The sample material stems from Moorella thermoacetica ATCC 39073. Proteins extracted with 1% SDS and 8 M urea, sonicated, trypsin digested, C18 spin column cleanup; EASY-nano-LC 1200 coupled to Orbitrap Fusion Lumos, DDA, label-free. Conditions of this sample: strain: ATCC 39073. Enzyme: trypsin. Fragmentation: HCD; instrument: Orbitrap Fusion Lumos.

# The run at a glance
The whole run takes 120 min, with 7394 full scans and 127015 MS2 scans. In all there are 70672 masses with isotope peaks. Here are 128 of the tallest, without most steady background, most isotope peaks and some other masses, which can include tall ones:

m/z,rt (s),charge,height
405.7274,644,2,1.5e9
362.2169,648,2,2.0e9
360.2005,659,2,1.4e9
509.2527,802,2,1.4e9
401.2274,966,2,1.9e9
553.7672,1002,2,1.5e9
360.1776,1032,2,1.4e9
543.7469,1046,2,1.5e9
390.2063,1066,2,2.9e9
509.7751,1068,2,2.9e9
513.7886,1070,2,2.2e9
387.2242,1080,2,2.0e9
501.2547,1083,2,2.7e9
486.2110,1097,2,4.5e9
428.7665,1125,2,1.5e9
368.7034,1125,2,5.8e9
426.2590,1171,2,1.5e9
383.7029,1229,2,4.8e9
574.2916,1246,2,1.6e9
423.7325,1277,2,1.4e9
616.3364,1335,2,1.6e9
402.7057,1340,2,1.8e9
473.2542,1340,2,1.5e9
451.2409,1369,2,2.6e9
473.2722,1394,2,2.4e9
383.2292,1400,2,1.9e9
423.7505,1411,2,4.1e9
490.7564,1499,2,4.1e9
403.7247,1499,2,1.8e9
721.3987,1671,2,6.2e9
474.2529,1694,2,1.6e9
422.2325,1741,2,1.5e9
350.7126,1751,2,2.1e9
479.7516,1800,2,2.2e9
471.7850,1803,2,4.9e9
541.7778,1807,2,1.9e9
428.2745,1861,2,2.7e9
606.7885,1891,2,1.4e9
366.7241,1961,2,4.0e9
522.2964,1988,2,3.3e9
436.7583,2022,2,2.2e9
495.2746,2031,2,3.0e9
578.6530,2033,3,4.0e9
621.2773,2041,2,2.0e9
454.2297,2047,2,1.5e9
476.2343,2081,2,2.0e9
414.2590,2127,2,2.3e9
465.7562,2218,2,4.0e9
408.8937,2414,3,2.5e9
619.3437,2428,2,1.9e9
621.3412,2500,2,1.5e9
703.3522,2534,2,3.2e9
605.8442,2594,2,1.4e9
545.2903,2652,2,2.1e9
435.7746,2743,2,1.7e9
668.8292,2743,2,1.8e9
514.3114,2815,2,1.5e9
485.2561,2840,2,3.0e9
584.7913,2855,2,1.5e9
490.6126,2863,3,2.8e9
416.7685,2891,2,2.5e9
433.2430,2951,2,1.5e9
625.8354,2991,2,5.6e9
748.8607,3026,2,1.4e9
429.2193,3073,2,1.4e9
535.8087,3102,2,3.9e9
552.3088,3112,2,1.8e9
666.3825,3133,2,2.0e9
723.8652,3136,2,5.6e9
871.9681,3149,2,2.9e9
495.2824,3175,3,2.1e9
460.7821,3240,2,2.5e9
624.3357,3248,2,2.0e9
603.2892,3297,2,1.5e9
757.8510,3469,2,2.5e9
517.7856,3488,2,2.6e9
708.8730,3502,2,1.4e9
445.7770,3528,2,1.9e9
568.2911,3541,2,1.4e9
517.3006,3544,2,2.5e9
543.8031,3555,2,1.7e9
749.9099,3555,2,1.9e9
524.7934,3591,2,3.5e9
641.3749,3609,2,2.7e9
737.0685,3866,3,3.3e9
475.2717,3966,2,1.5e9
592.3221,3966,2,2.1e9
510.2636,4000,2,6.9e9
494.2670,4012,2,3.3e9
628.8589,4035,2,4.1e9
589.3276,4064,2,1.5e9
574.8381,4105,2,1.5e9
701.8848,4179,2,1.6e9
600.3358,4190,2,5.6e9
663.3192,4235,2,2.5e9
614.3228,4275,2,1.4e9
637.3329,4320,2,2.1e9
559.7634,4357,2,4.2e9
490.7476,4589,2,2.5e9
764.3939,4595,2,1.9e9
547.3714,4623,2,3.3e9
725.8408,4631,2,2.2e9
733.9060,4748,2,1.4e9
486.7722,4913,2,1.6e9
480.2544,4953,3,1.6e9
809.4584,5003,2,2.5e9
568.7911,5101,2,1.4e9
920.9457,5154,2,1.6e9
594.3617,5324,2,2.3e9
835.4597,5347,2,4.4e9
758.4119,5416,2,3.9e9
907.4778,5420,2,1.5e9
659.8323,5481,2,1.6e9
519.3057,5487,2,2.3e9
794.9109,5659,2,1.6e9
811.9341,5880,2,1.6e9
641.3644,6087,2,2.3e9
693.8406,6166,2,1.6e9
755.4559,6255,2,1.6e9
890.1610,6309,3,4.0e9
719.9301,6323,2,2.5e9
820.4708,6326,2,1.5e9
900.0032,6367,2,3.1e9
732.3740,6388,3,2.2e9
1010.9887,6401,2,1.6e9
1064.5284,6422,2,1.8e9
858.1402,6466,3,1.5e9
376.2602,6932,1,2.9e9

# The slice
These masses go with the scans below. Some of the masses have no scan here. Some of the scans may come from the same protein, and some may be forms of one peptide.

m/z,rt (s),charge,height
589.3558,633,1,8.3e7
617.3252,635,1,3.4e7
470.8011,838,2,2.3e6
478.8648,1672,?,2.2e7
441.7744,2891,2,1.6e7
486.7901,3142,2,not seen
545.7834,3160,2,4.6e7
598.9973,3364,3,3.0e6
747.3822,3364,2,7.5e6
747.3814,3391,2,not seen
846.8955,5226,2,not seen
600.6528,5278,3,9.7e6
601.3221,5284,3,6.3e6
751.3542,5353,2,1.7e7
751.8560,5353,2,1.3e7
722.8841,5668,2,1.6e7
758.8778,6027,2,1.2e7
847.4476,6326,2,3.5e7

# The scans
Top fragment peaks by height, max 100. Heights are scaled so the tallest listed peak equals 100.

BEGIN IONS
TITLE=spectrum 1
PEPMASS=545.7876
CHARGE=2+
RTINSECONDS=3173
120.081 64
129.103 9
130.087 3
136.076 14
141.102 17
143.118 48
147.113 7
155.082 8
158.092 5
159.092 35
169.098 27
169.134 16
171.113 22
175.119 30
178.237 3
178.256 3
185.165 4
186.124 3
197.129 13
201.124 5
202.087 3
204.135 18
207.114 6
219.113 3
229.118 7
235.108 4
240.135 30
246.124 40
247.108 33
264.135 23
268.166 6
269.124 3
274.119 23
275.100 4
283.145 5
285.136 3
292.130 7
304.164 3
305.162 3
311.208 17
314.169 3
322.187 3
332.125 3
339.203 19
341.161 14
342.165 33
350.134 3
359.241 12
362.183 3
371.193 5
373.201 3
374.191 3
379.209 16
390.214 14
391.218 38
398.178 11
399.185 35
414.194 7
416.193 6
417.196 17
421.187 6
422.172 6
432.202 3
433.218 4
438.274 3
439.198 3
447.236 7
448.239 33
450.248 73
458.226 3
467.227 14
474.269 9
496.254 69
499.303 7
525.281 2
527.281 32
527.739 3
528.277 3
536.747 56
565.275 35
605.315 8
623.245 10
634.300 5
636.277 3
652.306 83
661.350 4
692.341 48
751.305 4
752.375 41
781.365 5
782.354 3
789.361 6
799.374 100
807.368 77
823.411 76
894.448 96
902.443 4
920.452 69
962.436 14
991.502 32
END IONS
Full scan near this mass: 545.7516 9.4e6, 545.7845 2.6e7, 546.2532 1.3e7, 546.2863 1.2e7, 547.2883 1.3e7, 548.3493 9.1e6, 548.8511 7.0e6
Peptide call: VPAAVWYER, 99%
What each peak is: 894.448 (y7); 823.411 (y6); 496.254 (y8++); 752.375 (y5); 159.092 (imm(W)); 991.502 (y8); 175.119 (y1); 240.135 (internal PAA); 339.203 (b4); 311.208 (a4); 169.134 (a2); 136.076 (imm(Y)); 467.227 (y3); 197.129 (b2); 268.166 (b3); 158.092 (y1-NH3); 304.164 (y2); 438.274 (b5); 636.277 (y4-NH3); 525.281 (internal PAAVW)
Apparently also in the isolation window: QYFSDAGFR/2 at m/z 545.75, with 292.130 (b2); 322.187 (y2); 379.209 (y3); 439.198 (b3); 450.248 (y4); 565.275 (y5); 652.306 (y6); 799.374 (y7); 962.436 (y8)

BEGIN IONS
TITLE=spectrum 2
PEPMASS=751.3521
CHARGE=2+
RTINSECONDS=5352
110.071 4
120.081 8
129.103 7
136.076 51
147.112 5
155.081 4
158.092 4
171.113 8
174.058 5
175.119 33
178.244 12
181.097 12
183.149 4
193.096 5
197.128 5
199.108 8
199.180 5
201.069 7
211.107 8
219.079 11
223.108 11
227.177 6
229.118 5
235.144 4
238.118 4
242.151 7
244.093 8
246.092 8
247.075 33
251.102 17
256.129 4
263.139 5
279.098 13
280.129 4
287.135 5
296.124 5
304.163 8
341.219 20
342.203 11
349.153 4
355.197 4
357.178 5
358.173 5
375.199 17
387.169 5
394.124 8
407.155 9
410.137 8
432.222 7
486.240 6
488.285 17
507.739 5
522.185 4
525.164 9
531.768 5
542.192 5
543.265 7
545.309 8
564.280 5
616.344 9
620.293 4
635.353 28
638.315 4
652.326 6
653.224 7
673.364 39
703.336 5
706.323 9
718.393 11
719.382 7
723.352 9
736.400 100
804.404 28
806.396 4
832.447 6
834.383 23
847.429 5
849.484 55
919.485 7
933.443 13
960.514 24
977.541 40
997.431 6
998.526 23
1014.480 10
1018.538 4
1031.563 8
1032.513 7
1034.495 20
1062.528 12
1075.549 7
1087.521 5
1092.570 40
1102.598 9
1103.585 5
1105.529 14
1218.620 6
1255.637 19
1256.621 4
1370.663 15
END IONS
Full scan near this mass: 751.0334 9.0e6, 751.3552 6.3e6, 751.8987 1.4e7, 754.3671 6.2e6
Peptide call: MDYDQITFLAER, 99%
What each peak is: 736.400 (y6); 849.484 (y7); 136.076 (imm(Y)); 1092.570 (y9); 977.541 (y8); 247.075 (b2); 175.119 (y1); 635.353 (y5); 960.514 (y8-NH3); 1255.637 (y10); 251.102 (internal DY-CO); 488.285 (y4); 375.199 (y3); 1370.663 (y11); 279.098 (internal DY); 718.393 (y6-H2O); 219.079 (a2); 525.164 (b4); 407.155 (internal YDQ); 244.093 (internal DQ); 410.137 (b3); 304.163 (y2); 120.081 (imm(F)); 394.124 (internal DYD); 1075.549 (y9-NH3); 653.224 (b5); 242.151 (internal QI); 287.135 (y2-NH3); 357.178 (internal DQI); 358.173 (y3-NH3); 522.185 (internal DYDQ); 158.092 (y1-NH3)
Apparently also in the isolation window: MPSAVGYQPTLATEMGALQER/3 at m/z 750.70, with 387.169 (b4); 432.222 (y3); 486.240 (b5); 545.309 (y4); 616.344 (y5); 673.364 (y6); 706.323 (b7); 804.404 (y7); 834.383 (b8); 933.443 (y8); 1034.495 (y9); 1105.529 (y10); 1218.620 (y11)

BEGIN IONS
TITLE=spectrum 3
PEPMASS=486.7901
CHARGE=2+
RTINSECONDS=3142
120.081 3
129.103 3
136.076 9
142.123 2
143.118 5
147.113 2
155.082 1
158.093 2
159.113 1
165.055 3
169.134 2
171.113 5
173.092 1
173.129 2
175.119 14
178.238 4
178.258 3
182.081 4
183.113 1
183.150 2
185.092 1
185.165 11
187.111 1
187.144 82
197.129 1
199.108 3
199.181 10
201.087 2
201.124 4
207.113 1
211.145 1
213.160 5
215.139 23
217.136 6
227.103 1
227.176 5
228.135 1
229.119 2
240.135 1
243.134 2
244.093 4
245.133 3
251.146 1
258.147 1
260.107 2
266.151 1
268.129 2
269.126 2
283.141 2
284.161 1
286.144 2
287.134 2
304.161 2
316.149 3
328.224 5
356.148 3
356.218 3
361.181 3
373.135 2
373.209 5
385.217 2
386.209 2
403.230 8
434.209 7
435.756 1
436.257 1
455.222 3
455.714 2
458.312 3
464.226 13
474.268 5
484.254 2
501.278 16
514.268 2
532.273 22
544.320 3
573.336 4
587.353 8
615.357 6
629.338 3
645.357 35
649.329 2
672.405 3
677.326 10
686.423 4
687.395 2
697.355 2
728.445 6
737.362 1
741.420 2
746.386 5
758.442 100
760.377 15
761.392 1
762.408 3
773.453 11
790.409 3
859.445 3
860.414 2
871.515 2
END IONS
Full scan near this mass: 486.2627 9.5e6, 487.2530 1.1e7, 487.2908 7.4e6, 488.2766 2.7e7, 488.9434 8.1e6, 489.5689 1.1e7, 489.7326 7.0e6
Peptide call: TILLEVER, 99%
What each peak is: 758.442 (y6); 187.144 (a2); 645.357 (y5); 215.139 (b2); 532.273 (y4); 175.119 (y1); 199.181 (internal IL-CO); 403.230 (y3); 227.176 (internal IL); 328.224 (b3); 201.124 (internal EV-CO); 356.218 (internal LLE); 243.134 (internal LE); 287.134 (y2-NH3); 741.420 (y6-NH3); 385.217 (y3-H2O); 304.161 (y2); 229.119 (internal EV); 158.093 (y1-NH3); 197.129 (b2-H2O)

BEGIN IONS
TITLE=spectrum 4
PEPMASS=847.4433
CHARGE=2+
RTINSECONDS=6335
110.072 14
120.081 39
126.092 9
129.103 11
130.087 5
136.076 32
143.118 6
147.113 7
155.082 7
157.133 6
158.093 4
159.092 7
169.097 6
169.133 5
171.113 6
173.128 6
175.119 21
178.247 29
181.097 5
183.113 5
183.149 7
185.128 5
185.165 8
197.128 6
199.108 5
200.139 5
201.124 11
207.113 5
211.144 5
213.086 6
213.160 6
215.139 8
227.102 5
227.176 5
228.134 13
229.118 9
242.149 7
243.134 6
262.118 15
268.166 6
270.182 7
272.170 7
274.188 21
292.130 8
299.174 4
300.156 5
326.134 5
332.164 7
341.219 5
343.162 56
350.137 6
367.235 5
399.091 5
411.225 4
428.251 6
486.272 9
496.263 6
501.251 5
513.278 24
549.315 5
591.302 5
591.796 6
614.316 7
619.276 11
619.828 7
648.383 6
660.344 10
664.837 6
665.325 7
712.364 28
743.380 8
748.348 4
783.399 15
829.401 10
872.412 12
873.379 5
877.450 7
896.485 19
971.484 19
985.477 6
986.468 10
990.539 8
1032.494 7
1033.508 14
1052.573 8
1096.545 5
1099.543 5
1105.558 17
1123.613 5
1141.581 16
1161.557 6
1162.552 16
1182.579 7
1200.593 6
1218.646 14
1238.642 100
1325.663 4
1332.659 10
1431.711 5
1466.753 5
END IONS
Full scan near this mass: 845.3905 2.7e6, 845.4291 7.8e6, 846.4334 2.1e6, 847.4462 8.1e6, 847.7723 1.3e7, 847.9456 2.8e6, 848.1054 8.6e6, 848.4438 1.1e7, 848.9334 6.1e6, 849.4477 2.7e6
Peptide call: LNDLPGIVEELYYR, 99%
What each peak is: 1238.642 (y10); 343.162 (b3); 136.076 (imm(Y)); 175.119 (y1); 971.484 (y7); 1141.581 (y9); 228.134 (b2); 872.412 (y6); 743.380 (y5); 619.828 (y10++); 270.182 (internal GIV); 268.166 (internal LPG); 200.139 (a2); 1466.753 (y12); 326.134 (b3-NH3); 367.235 (internal PGIV); 501.251 (y3); 158.093 (y1-NH3)

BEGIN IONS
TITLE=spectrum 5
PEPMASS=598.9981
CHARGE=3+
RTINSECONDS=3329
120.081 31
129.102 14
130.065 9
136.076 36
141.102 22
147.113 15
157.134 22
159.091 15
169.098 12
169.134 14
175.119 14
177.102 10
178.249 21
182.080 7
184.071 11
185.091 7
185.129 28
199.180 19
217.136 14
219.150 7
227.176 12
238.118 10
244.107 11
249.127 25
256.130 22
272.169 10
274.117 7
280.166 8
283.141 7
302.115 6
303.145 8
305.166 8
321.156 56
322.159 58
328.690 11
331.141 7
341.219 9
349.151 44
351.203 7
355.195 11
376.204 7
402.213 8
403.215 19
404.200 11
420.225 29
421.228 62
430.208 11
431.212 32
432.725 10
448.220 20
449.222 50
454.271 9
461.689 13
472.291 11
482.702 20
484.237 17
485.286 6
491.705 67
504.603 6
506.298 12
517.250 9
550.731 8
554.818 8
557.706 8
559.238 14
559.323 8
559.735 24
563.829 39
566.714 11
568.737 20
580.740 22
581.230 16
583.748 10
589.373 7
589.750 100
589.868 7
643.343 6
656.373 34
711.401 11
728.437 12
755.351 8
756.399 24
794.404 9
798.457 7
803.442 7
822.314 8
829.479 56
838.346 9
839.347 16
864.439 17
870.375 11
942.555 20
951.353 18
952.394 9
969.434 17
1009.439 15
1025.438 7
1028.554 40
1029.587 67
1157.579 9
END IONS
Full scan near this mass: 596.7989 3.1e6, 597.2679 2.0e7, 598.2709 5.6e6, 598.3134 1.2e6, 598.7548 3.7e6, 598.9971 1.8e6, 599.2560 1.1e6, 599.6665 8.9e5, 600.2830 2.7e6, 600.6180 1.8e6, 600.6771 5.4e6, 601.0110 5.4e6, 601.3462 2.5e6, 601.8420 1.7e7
Peptide call: ALVPEKEPQFPSVTPR, 90%
What each peak is: 1028.554 (y9); 656.373 (y6); 120.081 (imm(F)); 185.129 (b2); 756.399 (y13++); 157.134 (a2); 175.119 (y1); 472.291 (y4); 328.690 (y6++); 272.169 (y2); 559.323 (y5); 280.166 (y5++); 803.442 (y7); 643.343 (y11++); 504.603 (y13+++)

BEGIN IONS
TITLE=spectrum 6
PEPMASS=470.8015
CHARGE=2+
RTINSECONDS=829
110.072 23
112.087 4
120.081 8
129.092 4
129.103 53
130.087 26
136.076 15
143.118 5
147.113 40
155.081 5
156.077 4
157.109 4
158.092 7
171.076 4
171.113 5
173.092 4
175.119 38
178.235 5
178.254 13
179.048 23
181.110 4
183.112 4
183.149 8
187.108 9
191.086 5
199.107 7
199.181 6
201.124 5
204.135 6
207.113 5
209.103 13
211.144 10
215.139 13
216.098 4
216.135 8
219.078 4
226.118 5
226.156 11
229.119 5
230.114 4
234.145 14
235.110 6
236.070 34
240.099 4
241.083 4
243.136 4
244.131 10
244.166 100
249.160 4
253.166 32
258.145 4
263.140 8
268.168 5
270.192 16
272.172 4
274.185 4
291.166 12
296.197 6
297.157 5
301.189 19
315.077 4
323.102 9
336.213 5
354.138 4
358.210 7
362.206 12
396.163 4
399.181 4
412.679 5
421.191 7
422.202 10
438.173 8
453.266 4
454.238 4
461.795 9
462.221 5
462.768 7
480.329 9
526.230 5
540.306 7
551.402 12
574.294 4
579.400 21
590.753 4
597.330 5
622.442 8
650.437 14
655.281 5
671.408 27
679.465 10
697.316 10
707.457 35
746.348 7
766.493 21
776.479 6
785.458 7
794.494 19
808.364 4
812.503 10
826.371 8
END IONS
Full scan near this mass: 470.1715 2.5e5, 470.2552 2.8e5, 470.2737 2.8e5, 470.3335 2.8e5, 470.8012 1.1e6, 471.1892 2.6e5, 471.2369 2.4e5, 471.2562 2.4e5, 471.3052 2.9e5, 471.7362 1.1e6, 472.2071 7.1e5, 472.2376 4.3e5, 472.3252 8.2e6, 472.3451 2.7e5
Peptide call: LRPLVAGSK, 99%
What each peak is: 129.103 (y1-H2O); 147.113 (y1); 707.457 (b7); 253.166 (b2-NH3); 671.408 (y7); 130.087 (y1-NH3); 579.400 (b5); 766.493 (a8); 794.494 (b8); 270.192 (b2); 650.437 (b6); 234.145 (y2); 291.166 (y3); 551.402 (a5); 362.206 (y4); 679.465 (a7); 480.329 (b4); 461.795 (prec-H2O++); 622.442 (a6); 216.135 (y2-H2O); 776.479 (b8-H2O); 336.213 (y7++); 112.087 (imm(R-NH3)); 173.092 (y4-NH3++); 216.098 (internal AGS)

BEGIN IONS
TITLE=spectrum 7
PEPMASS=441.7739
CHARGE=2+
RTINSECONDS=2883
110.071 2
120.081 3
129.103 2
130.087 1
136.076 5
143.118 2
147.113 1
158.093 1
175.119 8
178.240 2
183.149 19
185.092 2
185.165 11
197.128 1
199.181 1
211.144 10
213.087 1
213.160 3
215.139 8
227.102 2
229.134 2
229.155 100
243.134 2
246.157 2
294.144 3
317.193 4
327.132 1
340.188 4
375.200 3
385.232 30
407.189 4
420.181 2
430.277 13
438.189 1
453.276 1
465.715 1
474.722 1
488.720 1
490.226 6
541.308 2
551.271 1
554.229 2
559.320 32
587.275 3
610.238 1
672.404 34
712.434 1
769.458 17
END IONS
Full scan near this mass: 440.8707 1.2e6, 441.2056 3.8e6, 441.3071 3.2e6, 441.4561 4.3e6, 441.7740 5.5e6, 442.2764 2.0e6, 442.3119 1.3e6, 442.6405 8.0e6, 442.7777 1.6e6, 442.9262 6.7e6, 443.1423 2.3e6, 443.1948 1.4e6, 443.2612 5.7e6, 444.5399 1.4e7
Peptide call: LPLELAAR, 99%
What each peak is: 672.404 (y6); 559.320 (y5); 385.232 (y7++); 183.149 (a2); 769.458 (y7); 430.277 (y4); 211.144 (b2); 175.119 (y1); 215.139 (internal LE-CO); 340.188 (internal PLE); 317.193 (y3); 541.308 (y5-H2O); 246.157 (y2); 243.134 (internal LE); 453.276 (b4); 158.093 (y1-NH3)

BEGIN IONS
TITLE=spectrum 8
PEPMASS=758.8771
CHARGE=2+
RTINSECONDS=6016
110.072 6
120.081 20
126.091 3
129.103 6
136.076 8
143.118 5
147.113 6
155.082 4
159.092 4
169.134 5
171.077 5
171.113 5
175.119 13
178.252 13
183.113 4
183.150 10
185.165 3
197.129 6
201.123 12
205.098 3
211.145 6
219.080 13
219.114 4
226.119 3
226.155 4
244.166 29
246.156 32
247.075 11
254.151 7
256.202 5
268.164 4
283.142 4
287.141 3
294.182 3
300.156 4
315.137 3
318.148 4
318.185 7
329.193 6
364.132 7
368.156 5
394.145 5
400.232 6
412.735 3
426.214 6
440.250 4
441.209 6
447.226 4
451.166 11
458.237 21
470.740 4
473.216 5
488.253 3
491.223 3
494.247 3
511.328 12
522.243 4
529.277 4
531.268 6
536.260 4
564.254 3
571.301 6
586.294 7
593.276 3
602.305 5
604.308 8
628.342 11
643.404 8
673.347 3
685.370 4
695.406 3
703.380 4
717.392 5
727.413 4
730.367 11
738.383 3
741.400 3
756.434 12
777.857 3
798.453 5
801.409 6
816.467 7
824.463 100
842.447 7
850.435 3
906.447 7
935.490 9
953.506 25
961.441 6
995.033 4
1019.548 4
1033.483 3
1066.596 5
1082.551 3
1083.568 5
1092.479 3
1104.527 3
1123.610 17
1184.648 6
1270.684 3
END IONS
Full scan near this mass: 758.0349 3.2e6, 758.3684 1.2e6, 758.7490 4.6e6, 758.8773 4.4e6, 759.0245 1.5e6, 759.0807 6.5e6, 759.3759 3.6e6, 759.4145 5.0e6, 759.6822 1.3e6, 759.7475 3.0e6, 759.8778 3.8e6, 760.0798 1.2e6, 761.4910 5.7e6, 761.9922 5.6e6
Peptide call: DMFGLEPVGIPDAR, 75%; else DMFGLEPVGLPDAR, 20%
The I/L forms fit the peaks equally well.
What each peak is (top candidate): 824.463 (y8); 246.156 (y2); 953.506 (y9); 458.237 (y4); 120.081 (imm(F)); 1123.610 (y11); 219.080 (a2); 175.119 (y1); 451.166 (b4); 247.075 (b2); 628.342 (y6); 183.150 (internal IP-CO); 935.490 (y9-H2O); 254.151 (internal PVG); 318.185 (internal FGL); 441.209 (y4-NH3); 197.129 (internal PV); 211.145 (internal IP); 1066.596 (y10); 169.134 (internal PV-CO); 143.118 (internal GL-CO); 171.113 (internal GL); 394.145 (b3); 268.164 (internal GIP); 727.413 (y7); 300.156 (internal GLE); 447.226 (internal FGLE); 1270.684 (y12); 564.254 (b5); 205.098 (internal FG); 412.735 (y8++)
Apparently also in the isolation window: DIPETVVNASAAAAC[Carbamidomethyl]AGAAMAPGR/3 at m/z 757.70, with 329.193 (y3); 400.232 (y4); 531.268 (y5); 602.305 (y6); 673.347 (y7); 730.367 (y8); 801.409 (y9); 961.441 (y10)

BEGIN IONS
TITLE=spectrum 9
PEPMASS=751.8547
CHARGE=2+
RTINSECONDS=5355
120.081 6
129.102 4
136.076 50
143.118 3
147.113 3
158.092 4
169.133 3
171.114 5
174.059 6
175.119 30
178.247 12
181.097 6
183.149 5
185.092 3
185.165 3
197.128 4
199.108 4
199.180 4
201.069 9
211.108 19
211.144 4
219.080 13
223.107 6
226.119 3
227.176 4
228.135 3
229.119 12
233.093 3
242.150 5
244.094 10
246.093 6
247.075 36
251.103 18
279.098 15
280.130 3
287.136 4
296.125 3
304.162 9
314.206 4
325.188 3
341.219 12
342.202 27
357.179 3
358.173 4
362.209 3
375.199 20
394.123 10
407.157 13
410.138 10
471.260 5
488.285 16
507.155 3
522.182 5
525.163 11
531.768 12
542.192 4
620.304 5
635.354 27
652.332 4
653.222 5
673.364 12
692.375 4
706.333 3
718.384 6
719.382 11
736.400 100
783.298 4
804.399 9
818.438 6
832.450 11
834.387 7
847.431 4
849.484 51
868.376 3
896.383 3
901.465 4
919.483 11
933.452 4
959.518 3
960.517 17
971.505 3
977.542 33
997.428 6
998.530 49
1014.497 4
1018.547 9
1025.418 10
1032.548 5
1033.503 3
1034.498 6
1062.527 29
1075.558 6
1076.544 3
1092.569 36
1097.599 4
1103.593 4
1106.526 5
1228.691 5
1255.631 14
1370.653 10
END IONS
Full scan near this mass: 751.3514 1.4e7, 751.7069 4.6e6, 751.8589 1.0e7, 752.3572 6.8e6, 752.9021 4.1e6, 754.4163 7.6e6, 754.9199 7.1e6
Peptide call: MDYDQITFLAER via the M+1 peak, 99%
What each peak is: 736.400 (y6); 849.484 (y7); 136.076 (imm(Y)); 1092.569 (y9); 247.075 (b2); 977.542 (y8); 175.119 (y1); 635.354 (y5); 375.199 (y3); 251.103 (internal DY-CO); 960.517 (y8-NH3); 488.285 (y4); 279.098 (internal DY); 1255.631 (y10); 219.080 (a2); 407.157 (internal YDQ); 525.163 (b4); 832.450 (y7-NH3); 719.382 (y6-H2O iso1); 244.094 (internal DQ); 410.138 (b3); 1370.653 (y11); 394.123 (internal DYD); 304.162 (y2); 718.384 (y6-H2O); 120.081 (imm(F)); 653.222 (b5); 522.182 (internal DYDQ); 242.150 (internal QI); 471.260 (y4-NH3); 158.092 (y1-NH3); 358.173 (y3-NH3); 287.136 (y2-NH3); 362.209 (internal ITF); 357.179 (internal DQI); 507.155 (b4-H2O)

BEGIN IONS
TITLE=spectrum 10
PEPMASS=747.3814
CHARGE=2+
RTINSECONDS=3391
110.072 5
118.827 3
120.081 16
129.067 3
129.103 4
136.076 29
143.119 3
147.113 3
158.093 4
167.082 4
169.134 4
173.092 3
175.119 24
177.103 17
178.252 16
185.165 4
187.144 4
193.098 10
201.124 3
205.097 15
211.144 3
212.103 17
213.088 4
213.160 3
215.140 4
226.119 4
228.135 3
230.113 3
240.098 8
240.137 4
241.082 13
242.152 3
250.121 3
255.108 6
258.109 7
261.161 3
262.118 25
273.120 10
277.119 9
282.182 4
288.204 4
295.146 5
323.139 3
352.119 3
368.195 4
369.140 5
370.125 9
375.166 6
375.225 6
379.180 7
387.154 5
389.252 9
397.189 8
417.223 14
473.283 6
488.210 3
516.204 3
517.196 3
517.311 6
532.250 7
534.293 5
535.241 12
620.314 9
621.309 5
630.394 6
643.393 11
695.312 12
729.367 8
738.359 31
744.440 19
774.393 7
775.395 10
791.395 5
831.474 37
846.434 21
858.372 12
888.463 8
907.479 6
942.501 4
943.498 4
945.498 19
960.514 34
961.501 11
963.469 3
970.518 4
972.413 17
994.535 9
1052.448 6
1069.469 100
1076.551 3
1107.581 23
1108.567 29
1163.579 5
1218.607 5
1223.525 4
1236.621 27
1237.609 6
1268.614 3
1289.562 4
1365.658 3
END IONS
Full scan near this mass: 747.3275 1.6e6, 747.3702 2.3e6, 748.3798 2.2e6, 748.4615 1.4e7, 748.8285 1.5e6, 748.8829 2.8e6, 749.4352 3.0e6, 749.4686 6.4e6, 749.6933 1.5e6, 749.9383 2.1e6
Peptide call: GNTLYVASEEAAIR, 99%
What each peak is: 1108.567 (y10); 136.076 (imm(Y)); 175.119 (y1); 846.434 (y8); 945.498 (y9); 273.120 (b3); 775.395 (y7); 255.108 (b3-H2O); 368.195 (b4-H2O); 158.093 (y1-NH3); 288.204 (y2)
Apparently also in the isolation window: QEEFESNLQTLR/2 at m/z 747.37, with 258.109 (b2); 387.154 (b3); 389.252 (y3); 517.311 (y4); 630.394 (y5); 744.440 (y6); 831.474 (y7); 960.514 (y8); 1107.581 (y9); 1236.621 (y10)

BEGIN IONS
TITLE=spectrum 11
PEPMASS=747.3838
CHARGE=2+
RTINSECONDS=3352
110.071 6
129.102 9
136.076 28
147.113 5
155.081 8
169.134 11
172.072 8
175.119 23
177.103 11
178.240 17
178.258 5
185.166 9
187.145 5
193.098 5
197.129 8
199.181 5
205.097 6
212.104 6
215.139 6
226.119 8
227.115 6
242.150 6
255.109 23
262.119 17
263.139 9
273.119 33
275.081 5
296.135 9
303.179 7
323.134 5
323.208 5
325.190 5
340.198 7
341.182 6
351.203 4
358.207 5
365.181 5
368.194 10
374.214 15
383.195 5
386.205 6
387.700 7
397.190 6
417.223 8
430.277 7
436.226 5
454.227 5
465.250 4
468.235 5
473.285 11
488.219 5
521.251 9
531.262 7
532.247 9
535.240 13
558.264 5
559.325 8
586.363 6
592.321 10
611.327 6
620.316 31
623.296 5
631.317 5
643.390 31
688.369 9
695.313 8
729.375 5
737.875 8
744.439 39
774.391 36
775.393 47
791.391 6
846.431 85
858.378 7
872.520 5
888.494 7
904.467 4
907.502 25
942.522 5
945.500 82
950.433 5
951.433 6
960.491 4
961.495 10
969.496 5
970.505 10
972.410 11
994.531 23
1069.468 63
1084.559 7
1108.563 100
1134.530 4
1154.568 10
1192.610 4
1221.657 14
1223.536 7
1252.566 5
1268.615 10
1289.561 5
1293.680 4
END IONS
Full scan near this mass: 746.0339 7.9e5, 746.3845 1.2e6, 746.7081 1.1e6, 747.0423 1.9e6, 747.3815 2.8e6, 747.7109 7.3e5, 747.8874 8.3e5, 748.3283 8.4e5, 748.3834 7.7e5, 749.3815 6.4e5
The same precursor as scan 10. Shared peaks include scan 10's b3, y1, y7, y8, y9 and y10.
Peptide call: GNTLYVASEEAAIR, 99%
What each peak is: 1108.563 (y10); 846.431 (y8); 945.500 (y9); 775.393 (y7); 273.119 (b3); 136.076 (imm(Y)); 175.119 (y1); 255.109 (b3-H2O); 1221.657 (y11); 368.194 (b4-H2O); 263.139 (internal YV); 688.369 (y6); 197.129 (internal TL-H2O); 172.072 (b2); 559.325 (y5); 430.277 (y4); 611.327 (y11++); 386.205 (b4); 215.139 (internal TL); 187.145 (internal TL-CO); 358.207 (a4)
Apparently also in the isolation window: GTHPQVPGPVNC[Carbamidomethyl]SYTGLVAGAR/3 at m/z 746.71, with 296.135 (b3); 303.179 (y3); 374.214 (y4); 473.285 (y5); 521.251 (b5); 586.363 (y6); 620.316 (b6); 643.390 (y7); 744.439 (y8); 774.391 (b8); 907.502 (y9); 970.505 (b10); 994.531 (y10); 1084.559 (b11); 1154.568 (y11)

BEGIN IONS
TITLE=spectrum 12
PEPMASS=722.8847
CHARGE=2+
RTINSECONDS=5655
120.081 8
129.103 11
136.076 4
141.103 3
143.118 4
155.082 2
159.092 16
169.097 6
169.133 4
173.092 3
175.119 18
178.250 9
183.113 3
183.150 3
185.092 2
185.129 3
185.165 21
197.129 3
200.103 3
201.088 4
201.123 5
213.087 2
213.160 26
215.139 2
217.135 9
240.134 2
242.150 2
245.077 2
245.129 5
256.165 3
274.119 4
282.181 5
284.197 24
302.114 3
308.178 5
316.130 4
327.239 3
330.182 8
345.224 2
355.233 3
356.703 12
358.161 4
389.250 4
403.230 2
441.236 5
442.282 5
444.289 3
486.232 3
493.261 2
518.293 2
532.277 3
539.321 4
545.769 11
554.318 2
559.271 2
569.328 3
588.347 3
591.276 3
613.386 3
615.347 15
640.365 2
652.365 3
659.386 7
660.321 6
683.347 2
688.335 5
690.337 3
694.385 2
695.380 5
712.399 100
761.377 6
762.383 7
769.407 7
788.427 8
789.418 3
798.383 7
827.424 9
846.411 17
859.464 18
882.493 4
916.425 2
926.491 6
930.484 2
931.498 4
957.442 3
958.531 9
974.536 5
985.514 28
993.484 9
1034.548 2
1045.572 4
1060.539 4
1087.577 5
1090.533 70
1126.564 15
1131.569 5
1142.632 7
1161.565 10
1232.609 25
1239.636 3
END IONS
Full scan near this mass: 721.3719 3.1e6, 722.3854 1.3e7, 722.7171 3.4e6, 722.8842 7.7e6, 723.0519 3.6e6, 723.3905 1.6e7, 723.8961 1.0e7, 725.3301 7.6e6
Peptide call: VLAAPFWQEIDR, 99%
What each peak is: 1090.533 (y8); 213.160 (b2); 1232.609 (y10); 284.197 (b3); 185.165 (a2); 175.119 (y1); 846.411 (y6); 159.092 (imm(W)); 545.769 (y8++); 1161.565 (y9); 993.484 (y7); 120.081 (imm(F)); 358.161 (internal EID); 532.277 (y4); 327.239 (a4); 256.165 (internal LAA); 355.233 (b4); 403.230 (y3); 240.134 (internal AAP); 559.271 (internal PFWQ)
Apparently also in the isolation window: AEKPITELEDLVDPPETLR/3 at m/z 722.38, with 201.088 (b2); 389.250 (y3); 518.293 (y4); 539.321 (b5); 615.347 (y5); 640.365 (b6); 712.399 (y6); 769.407 (b7); 827.424 (y7); 882.493 (b8); 926.491 (y8); 1126.564 (b10)

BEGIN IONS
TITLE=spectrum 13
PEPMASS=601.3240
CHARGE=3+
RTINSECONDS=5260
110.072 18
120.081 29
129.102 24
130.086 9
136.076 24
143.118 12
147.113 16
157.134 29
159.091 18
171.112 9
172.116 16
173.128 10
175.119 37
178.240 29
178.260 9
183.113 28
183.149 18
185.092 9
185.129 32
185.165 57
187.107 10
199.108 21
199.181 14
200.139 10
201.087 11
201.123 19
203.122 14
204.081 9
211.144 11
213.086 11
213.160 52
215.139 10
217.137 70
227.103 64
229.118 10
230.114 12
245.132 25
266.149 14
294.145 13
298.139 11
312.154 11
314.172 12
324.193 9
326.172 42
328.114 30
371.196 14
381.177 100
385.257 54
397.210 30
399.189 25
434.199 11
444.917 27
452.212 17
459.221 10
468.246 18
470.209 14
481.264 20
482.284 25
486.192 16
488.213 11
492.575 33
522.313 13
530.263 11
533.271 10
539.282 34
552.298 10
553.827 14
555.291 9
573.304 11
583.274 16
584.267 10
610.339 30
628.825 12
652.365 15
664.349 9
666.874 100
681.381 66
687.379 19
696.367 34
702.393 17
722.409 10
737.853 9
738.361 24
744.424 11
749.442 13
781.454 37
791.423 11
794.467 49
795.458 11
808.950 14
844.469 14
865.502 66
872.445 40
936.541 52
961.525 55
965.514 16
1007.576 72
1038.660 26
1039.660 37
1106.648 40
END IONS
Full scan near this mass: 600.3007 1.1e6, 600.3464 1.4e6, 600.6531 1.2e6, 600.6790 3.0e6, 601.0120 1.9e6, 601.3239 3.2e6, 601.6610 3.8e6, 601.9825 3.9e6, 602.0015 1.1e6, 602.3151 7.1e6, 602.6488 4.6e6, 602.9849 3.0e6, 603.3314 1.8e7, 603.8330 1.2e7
Peptide call: LVLPDDWPDNLHPLR via the M+2 peak, 90%
What each peak is: 185.165 (a2); 961.525 (y8); 385.257 (y3); 213.160 (b2); 175.119 (y1); 738.361 (y12++ iso1); 481.264 (y8++); 110.072 (imm(H)); 159.091 (imm(W)); 522.313 (y4); 749.442 (y6); 737.853 (y12++)

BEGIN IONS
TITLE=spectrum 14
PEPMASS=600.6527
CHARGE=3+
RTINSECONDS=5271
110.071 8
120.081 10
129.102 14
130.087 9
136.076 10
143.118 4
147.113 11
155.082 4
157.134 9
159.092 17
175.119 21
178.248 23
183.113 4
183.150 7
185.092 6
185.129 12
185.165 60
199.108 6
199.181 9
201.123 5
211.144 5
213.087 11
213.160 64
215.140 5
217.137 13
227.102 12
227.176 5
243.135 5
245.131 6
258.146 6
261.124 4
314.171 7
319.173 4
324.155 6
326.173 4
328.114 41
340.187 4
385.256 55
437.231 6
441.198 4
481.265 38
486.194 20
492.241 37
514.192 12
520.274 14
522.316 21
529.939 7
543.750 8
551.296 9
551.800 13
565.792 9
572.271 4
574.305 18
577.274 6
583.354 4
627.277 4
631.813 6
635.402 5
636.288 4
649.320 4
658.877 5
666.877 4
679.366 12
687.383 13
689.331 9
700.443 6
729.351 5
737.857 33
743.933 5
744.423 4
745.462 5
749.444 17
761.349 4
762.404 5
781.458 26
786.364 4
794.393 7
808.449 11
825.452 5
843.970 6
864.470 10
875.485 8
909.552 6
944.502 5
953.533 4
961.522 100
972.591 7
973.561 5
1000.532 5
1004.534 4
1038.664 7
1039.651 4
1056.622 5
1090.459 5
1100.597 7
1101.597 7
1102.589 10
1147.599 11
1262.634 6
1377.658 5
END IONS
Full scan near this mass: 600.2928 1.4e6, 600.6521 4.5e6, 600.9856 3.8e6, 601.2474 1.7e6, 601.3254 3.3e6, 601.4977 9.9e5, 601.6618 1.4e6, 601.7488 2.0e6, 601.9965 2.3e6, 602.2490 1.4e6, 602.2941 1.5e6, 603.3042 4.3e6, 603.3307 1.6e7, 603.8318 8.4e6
Peptide call: LVLPDDWPDNLHPLR, 99%
What each peak is: 961.522 (y8); 213.160 (b2); 185.165 (a2); 385.256 (y3); 328.114 (internal PDD); 481.265 (y8++); 492.241 (y12+++); 737.857 (y12++); 522.316 (y4); 175.119 (y1); 574.305 (y9++); 159.092 (imm(W)); 749.444 (y6); 514.192 (internal PDDW); 1147.599 (y9); 213.087 (internal PD); 864.470 (y7); 689.331 (y11++); 565.792 (y9-NH3++); 110.071 (imm(H)); 794.393 (y13++); 529.939 (y13+++); 183.150 (internal LP-CO); 1262.634 (y10); 185.092 (internal PD-CO); 631.813 (y10++); 577.274 (internal PDNLH); 1377.658 (y11); 211.144 (internal LP); 944.502 (y8-NH3); 635.402 (y5); 729.351 (y12-NH3++); 326.173 (internal LPD); 441.198 (internal LPDD)

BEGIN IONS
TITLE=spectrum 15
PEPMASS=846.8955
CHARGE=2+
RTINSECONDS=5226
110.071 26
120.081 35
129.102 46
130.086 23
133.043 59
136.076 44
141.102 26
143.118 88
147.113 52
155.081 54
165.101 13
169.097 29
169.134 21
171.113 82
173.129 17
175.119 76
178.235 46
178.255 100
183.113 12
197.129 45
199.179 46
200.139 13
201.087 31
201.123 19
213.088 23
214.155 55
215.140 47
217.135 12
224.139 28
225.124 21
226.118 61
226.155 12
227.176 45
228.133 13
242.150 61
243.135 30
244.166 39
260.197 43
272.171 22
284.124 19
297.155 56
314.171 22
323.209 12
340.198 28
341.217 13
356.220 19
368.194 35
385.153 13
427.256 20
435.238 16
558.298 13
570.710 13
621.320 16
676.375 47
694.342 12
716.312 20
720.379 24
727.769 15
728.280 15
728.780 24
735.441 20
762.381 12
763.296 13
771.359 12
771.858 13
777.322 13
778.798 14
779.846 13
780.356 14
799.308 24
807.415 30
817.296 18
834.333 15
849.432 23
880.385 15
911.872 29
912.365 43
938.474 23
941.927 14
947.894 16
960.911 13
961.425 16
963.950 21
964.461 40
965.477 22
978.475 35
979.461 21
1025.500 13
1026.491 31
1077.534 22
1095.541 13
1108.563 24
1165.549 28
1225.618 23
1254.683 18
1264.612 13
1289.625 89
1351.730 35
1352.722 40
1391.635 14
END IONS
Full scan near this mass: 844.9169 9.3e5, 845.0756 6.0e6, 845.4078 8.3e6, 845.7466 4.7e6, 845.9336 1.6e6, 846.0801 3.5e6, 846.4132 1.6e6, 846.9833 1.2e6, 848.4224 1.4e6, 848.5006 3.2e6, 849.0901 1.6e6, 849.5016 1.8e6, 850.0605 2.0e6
Peptide call: EIC[Carbamidomethyl]PDVEEVWYPR via the M+1 peak, 99%
What each peak is: 1289.625 (y10); 175.119 (y1); 133.043 (imm(C(cam))); 215.140 (a2); 136.076 (imm(Y)); 978.475 (y7); 243.135 (b2); 720.379 (y5); 849.432 (y6); 1077.534 (y8); 272.171 (y2); 225.124 (b2-H2O); 716.312 (y11-H2O++); 435.238 (y3); 961.425 (y7-NH3); 621.320 (y4); 385.153 (b3-H2O)

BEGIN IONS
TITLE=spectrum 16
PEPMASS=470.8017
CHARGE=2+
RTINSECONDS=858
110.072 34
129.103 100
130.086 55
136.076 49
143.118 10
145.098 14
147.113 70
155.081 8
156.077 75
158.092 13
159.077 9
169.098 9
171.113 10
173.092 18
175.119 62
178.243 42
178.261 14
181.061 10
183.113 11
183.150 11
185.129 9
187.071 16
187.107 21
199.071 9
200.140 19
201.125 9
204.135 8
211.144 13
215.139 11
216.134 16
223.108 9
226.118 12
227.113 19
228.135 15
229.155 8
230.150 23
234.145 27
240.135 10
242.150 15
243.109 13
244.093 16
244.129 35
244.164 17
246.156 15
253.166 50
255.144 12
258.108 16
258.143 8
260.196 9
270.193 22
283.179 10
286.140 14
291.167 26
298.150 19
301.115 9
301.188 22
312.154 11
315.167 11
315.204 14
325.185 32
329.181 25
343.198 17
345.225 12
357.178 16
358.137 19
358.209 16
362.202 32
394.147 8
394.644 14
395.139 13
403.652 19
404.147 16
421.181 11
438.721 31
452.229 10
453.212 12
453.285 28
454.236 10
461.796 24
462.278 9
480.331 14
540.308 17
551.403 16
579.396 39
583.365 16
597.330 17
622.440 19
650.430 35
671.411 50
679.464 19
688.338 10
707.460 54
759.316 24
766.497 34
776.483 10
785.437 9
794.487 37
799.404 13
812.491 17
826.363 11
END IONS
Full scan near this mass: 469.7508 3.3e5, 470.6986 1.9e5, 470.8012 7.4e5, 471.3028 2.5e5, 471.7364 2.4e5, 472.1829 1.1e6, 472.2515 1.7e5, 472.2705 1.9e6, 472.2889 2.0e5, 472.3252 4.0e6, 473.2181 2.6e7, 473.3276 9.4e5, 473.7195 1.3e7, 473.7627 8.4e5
Same precursor as scan 6 and at about the same time. Shared peaks include scan 6's b6, b7, b8, y1, y2, y3, y4 and y7.
Peptide call: LRPLVAGSK, 99%
What each peak is: 129.103 (y1-H2O); 147.113 (y1); 130.086 (y1-NH3); 707.460 (b7); 671.411 (y7); 253.166 (b2-NH3); 579.396 (b5); 794.487 (b8); 650.430 (b6); 766.497 (a8); 362.202 (y4); 234.145 (y2); 291.167 (y3); 461.796 (prec-H2O++); 270.193 (b2); 622.440 (a6); 679.464 (a7); 173.092 (y4-NH3++); 551.403 (a5); 216.134 (y2-H2O); 228.135 (internal VAG); 480.331 (b4); 345.225 (b7-H2O++); 315.167 (internal VAGS); 776.483 (b8-H2O); 462.278 (prec-NH3++)

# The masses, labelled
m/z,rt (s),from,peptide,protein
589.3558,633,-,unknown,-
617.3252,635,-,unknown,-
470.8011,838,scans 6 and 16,LRPLVAGSK,Glutamate synthase (NADPH) GltB1 subunit (Q2RIY2)
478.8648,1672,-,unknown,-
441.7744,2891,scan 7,LPLELAAR,Glutamate synthase (NADPH) GltB1 subunit (Q2RIY2)
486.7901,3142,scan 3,TILLEVER,"NADH dehydrogenase (Ubiquinone), 30 kDa subunit (Q2RGG4)"
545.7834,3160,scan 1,VPAAVWYER,"NADH dehydrogenase (Ubiquinone), 30 kDa subunit (Q2RGG4)"
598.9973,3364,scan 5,ALVPEKEPQFPSVTPR,"NADH dehydrogenase (Ubiquinone), 30 kDa subunit (Q2RGG4)"
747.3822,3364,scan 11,GNTLYVASEEAAIR,Glutamate synthase (NADPH) GltB1 subunit (Q2RIY2)
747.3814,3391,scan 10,GNTLYVASEEAAIR,Glutamate synthase (NADPH) GltB1 subunit (Q2RIY2)
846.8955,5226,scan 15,EIC[Carbamidomethyl]PDVEEVWYPR via the M+1 peak,Glutamate synthase (NADPH) GltB1 subunit (Q2RIY2)
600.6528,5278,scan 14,LVLPDDWPDNLHPLR,"NADH dehydrogenase (Ubiquinone), 30 kDa subunit (Q2RGG4)"
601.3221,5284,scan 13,LVLPDDWPDNLHPLR via the M+2 peak,"NADH dehydrogenase (Ubiquinone), 30 kDa subunit (Q2RGG4)"
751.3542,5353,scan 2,MDYDQITFLAER,"NADH dehydrogenase (Ubiquinone), 30 kDa subunit (Q2RGG4)"
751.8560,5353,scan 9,MDYDQITFLAER via the M+1 peak,"NADH dehydrogenase (Ubiquinone), 30 kDa subunit (Q2RGG4)"
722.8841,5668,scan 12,VLAAPFWQEIDR,Glutamate synthase (NADPH) GltB1 subunit (Q2RIY2)
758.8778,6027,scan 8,DMFGLEPVGIPDAR (I or L uncertain),"NADH dehydrogenase (Ubiquinone), 30 kDa subunit (Q2RGG4)"
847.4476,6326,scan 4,LNDLPGIVEELYYR,"NADH dehydrogenase (Ubiquinone), 30 kDa subunit (Q2RGG4)"

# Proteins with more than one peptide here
- Scans 1, 2, 3, 4, 5, 8, 9, 13 and 14: 7 peptides of NADH dehydrogenase (Ubiquinone), 30 kDa subunit (Moth_2186, Q2RGG4). These scans cover residues 42-55, 99-123, 127-140, 142-156, 232-243 and 277-284 of its 574 residues.
- Scans 6, 7, 10, 11, 12, 15 and 16: 5 peptides of Glutamate synthase (NADPH) GltB1 subunit (Moth_1293, Q2RIY2). These scans cover residues 251-270 and 314-349 of its 368 residues.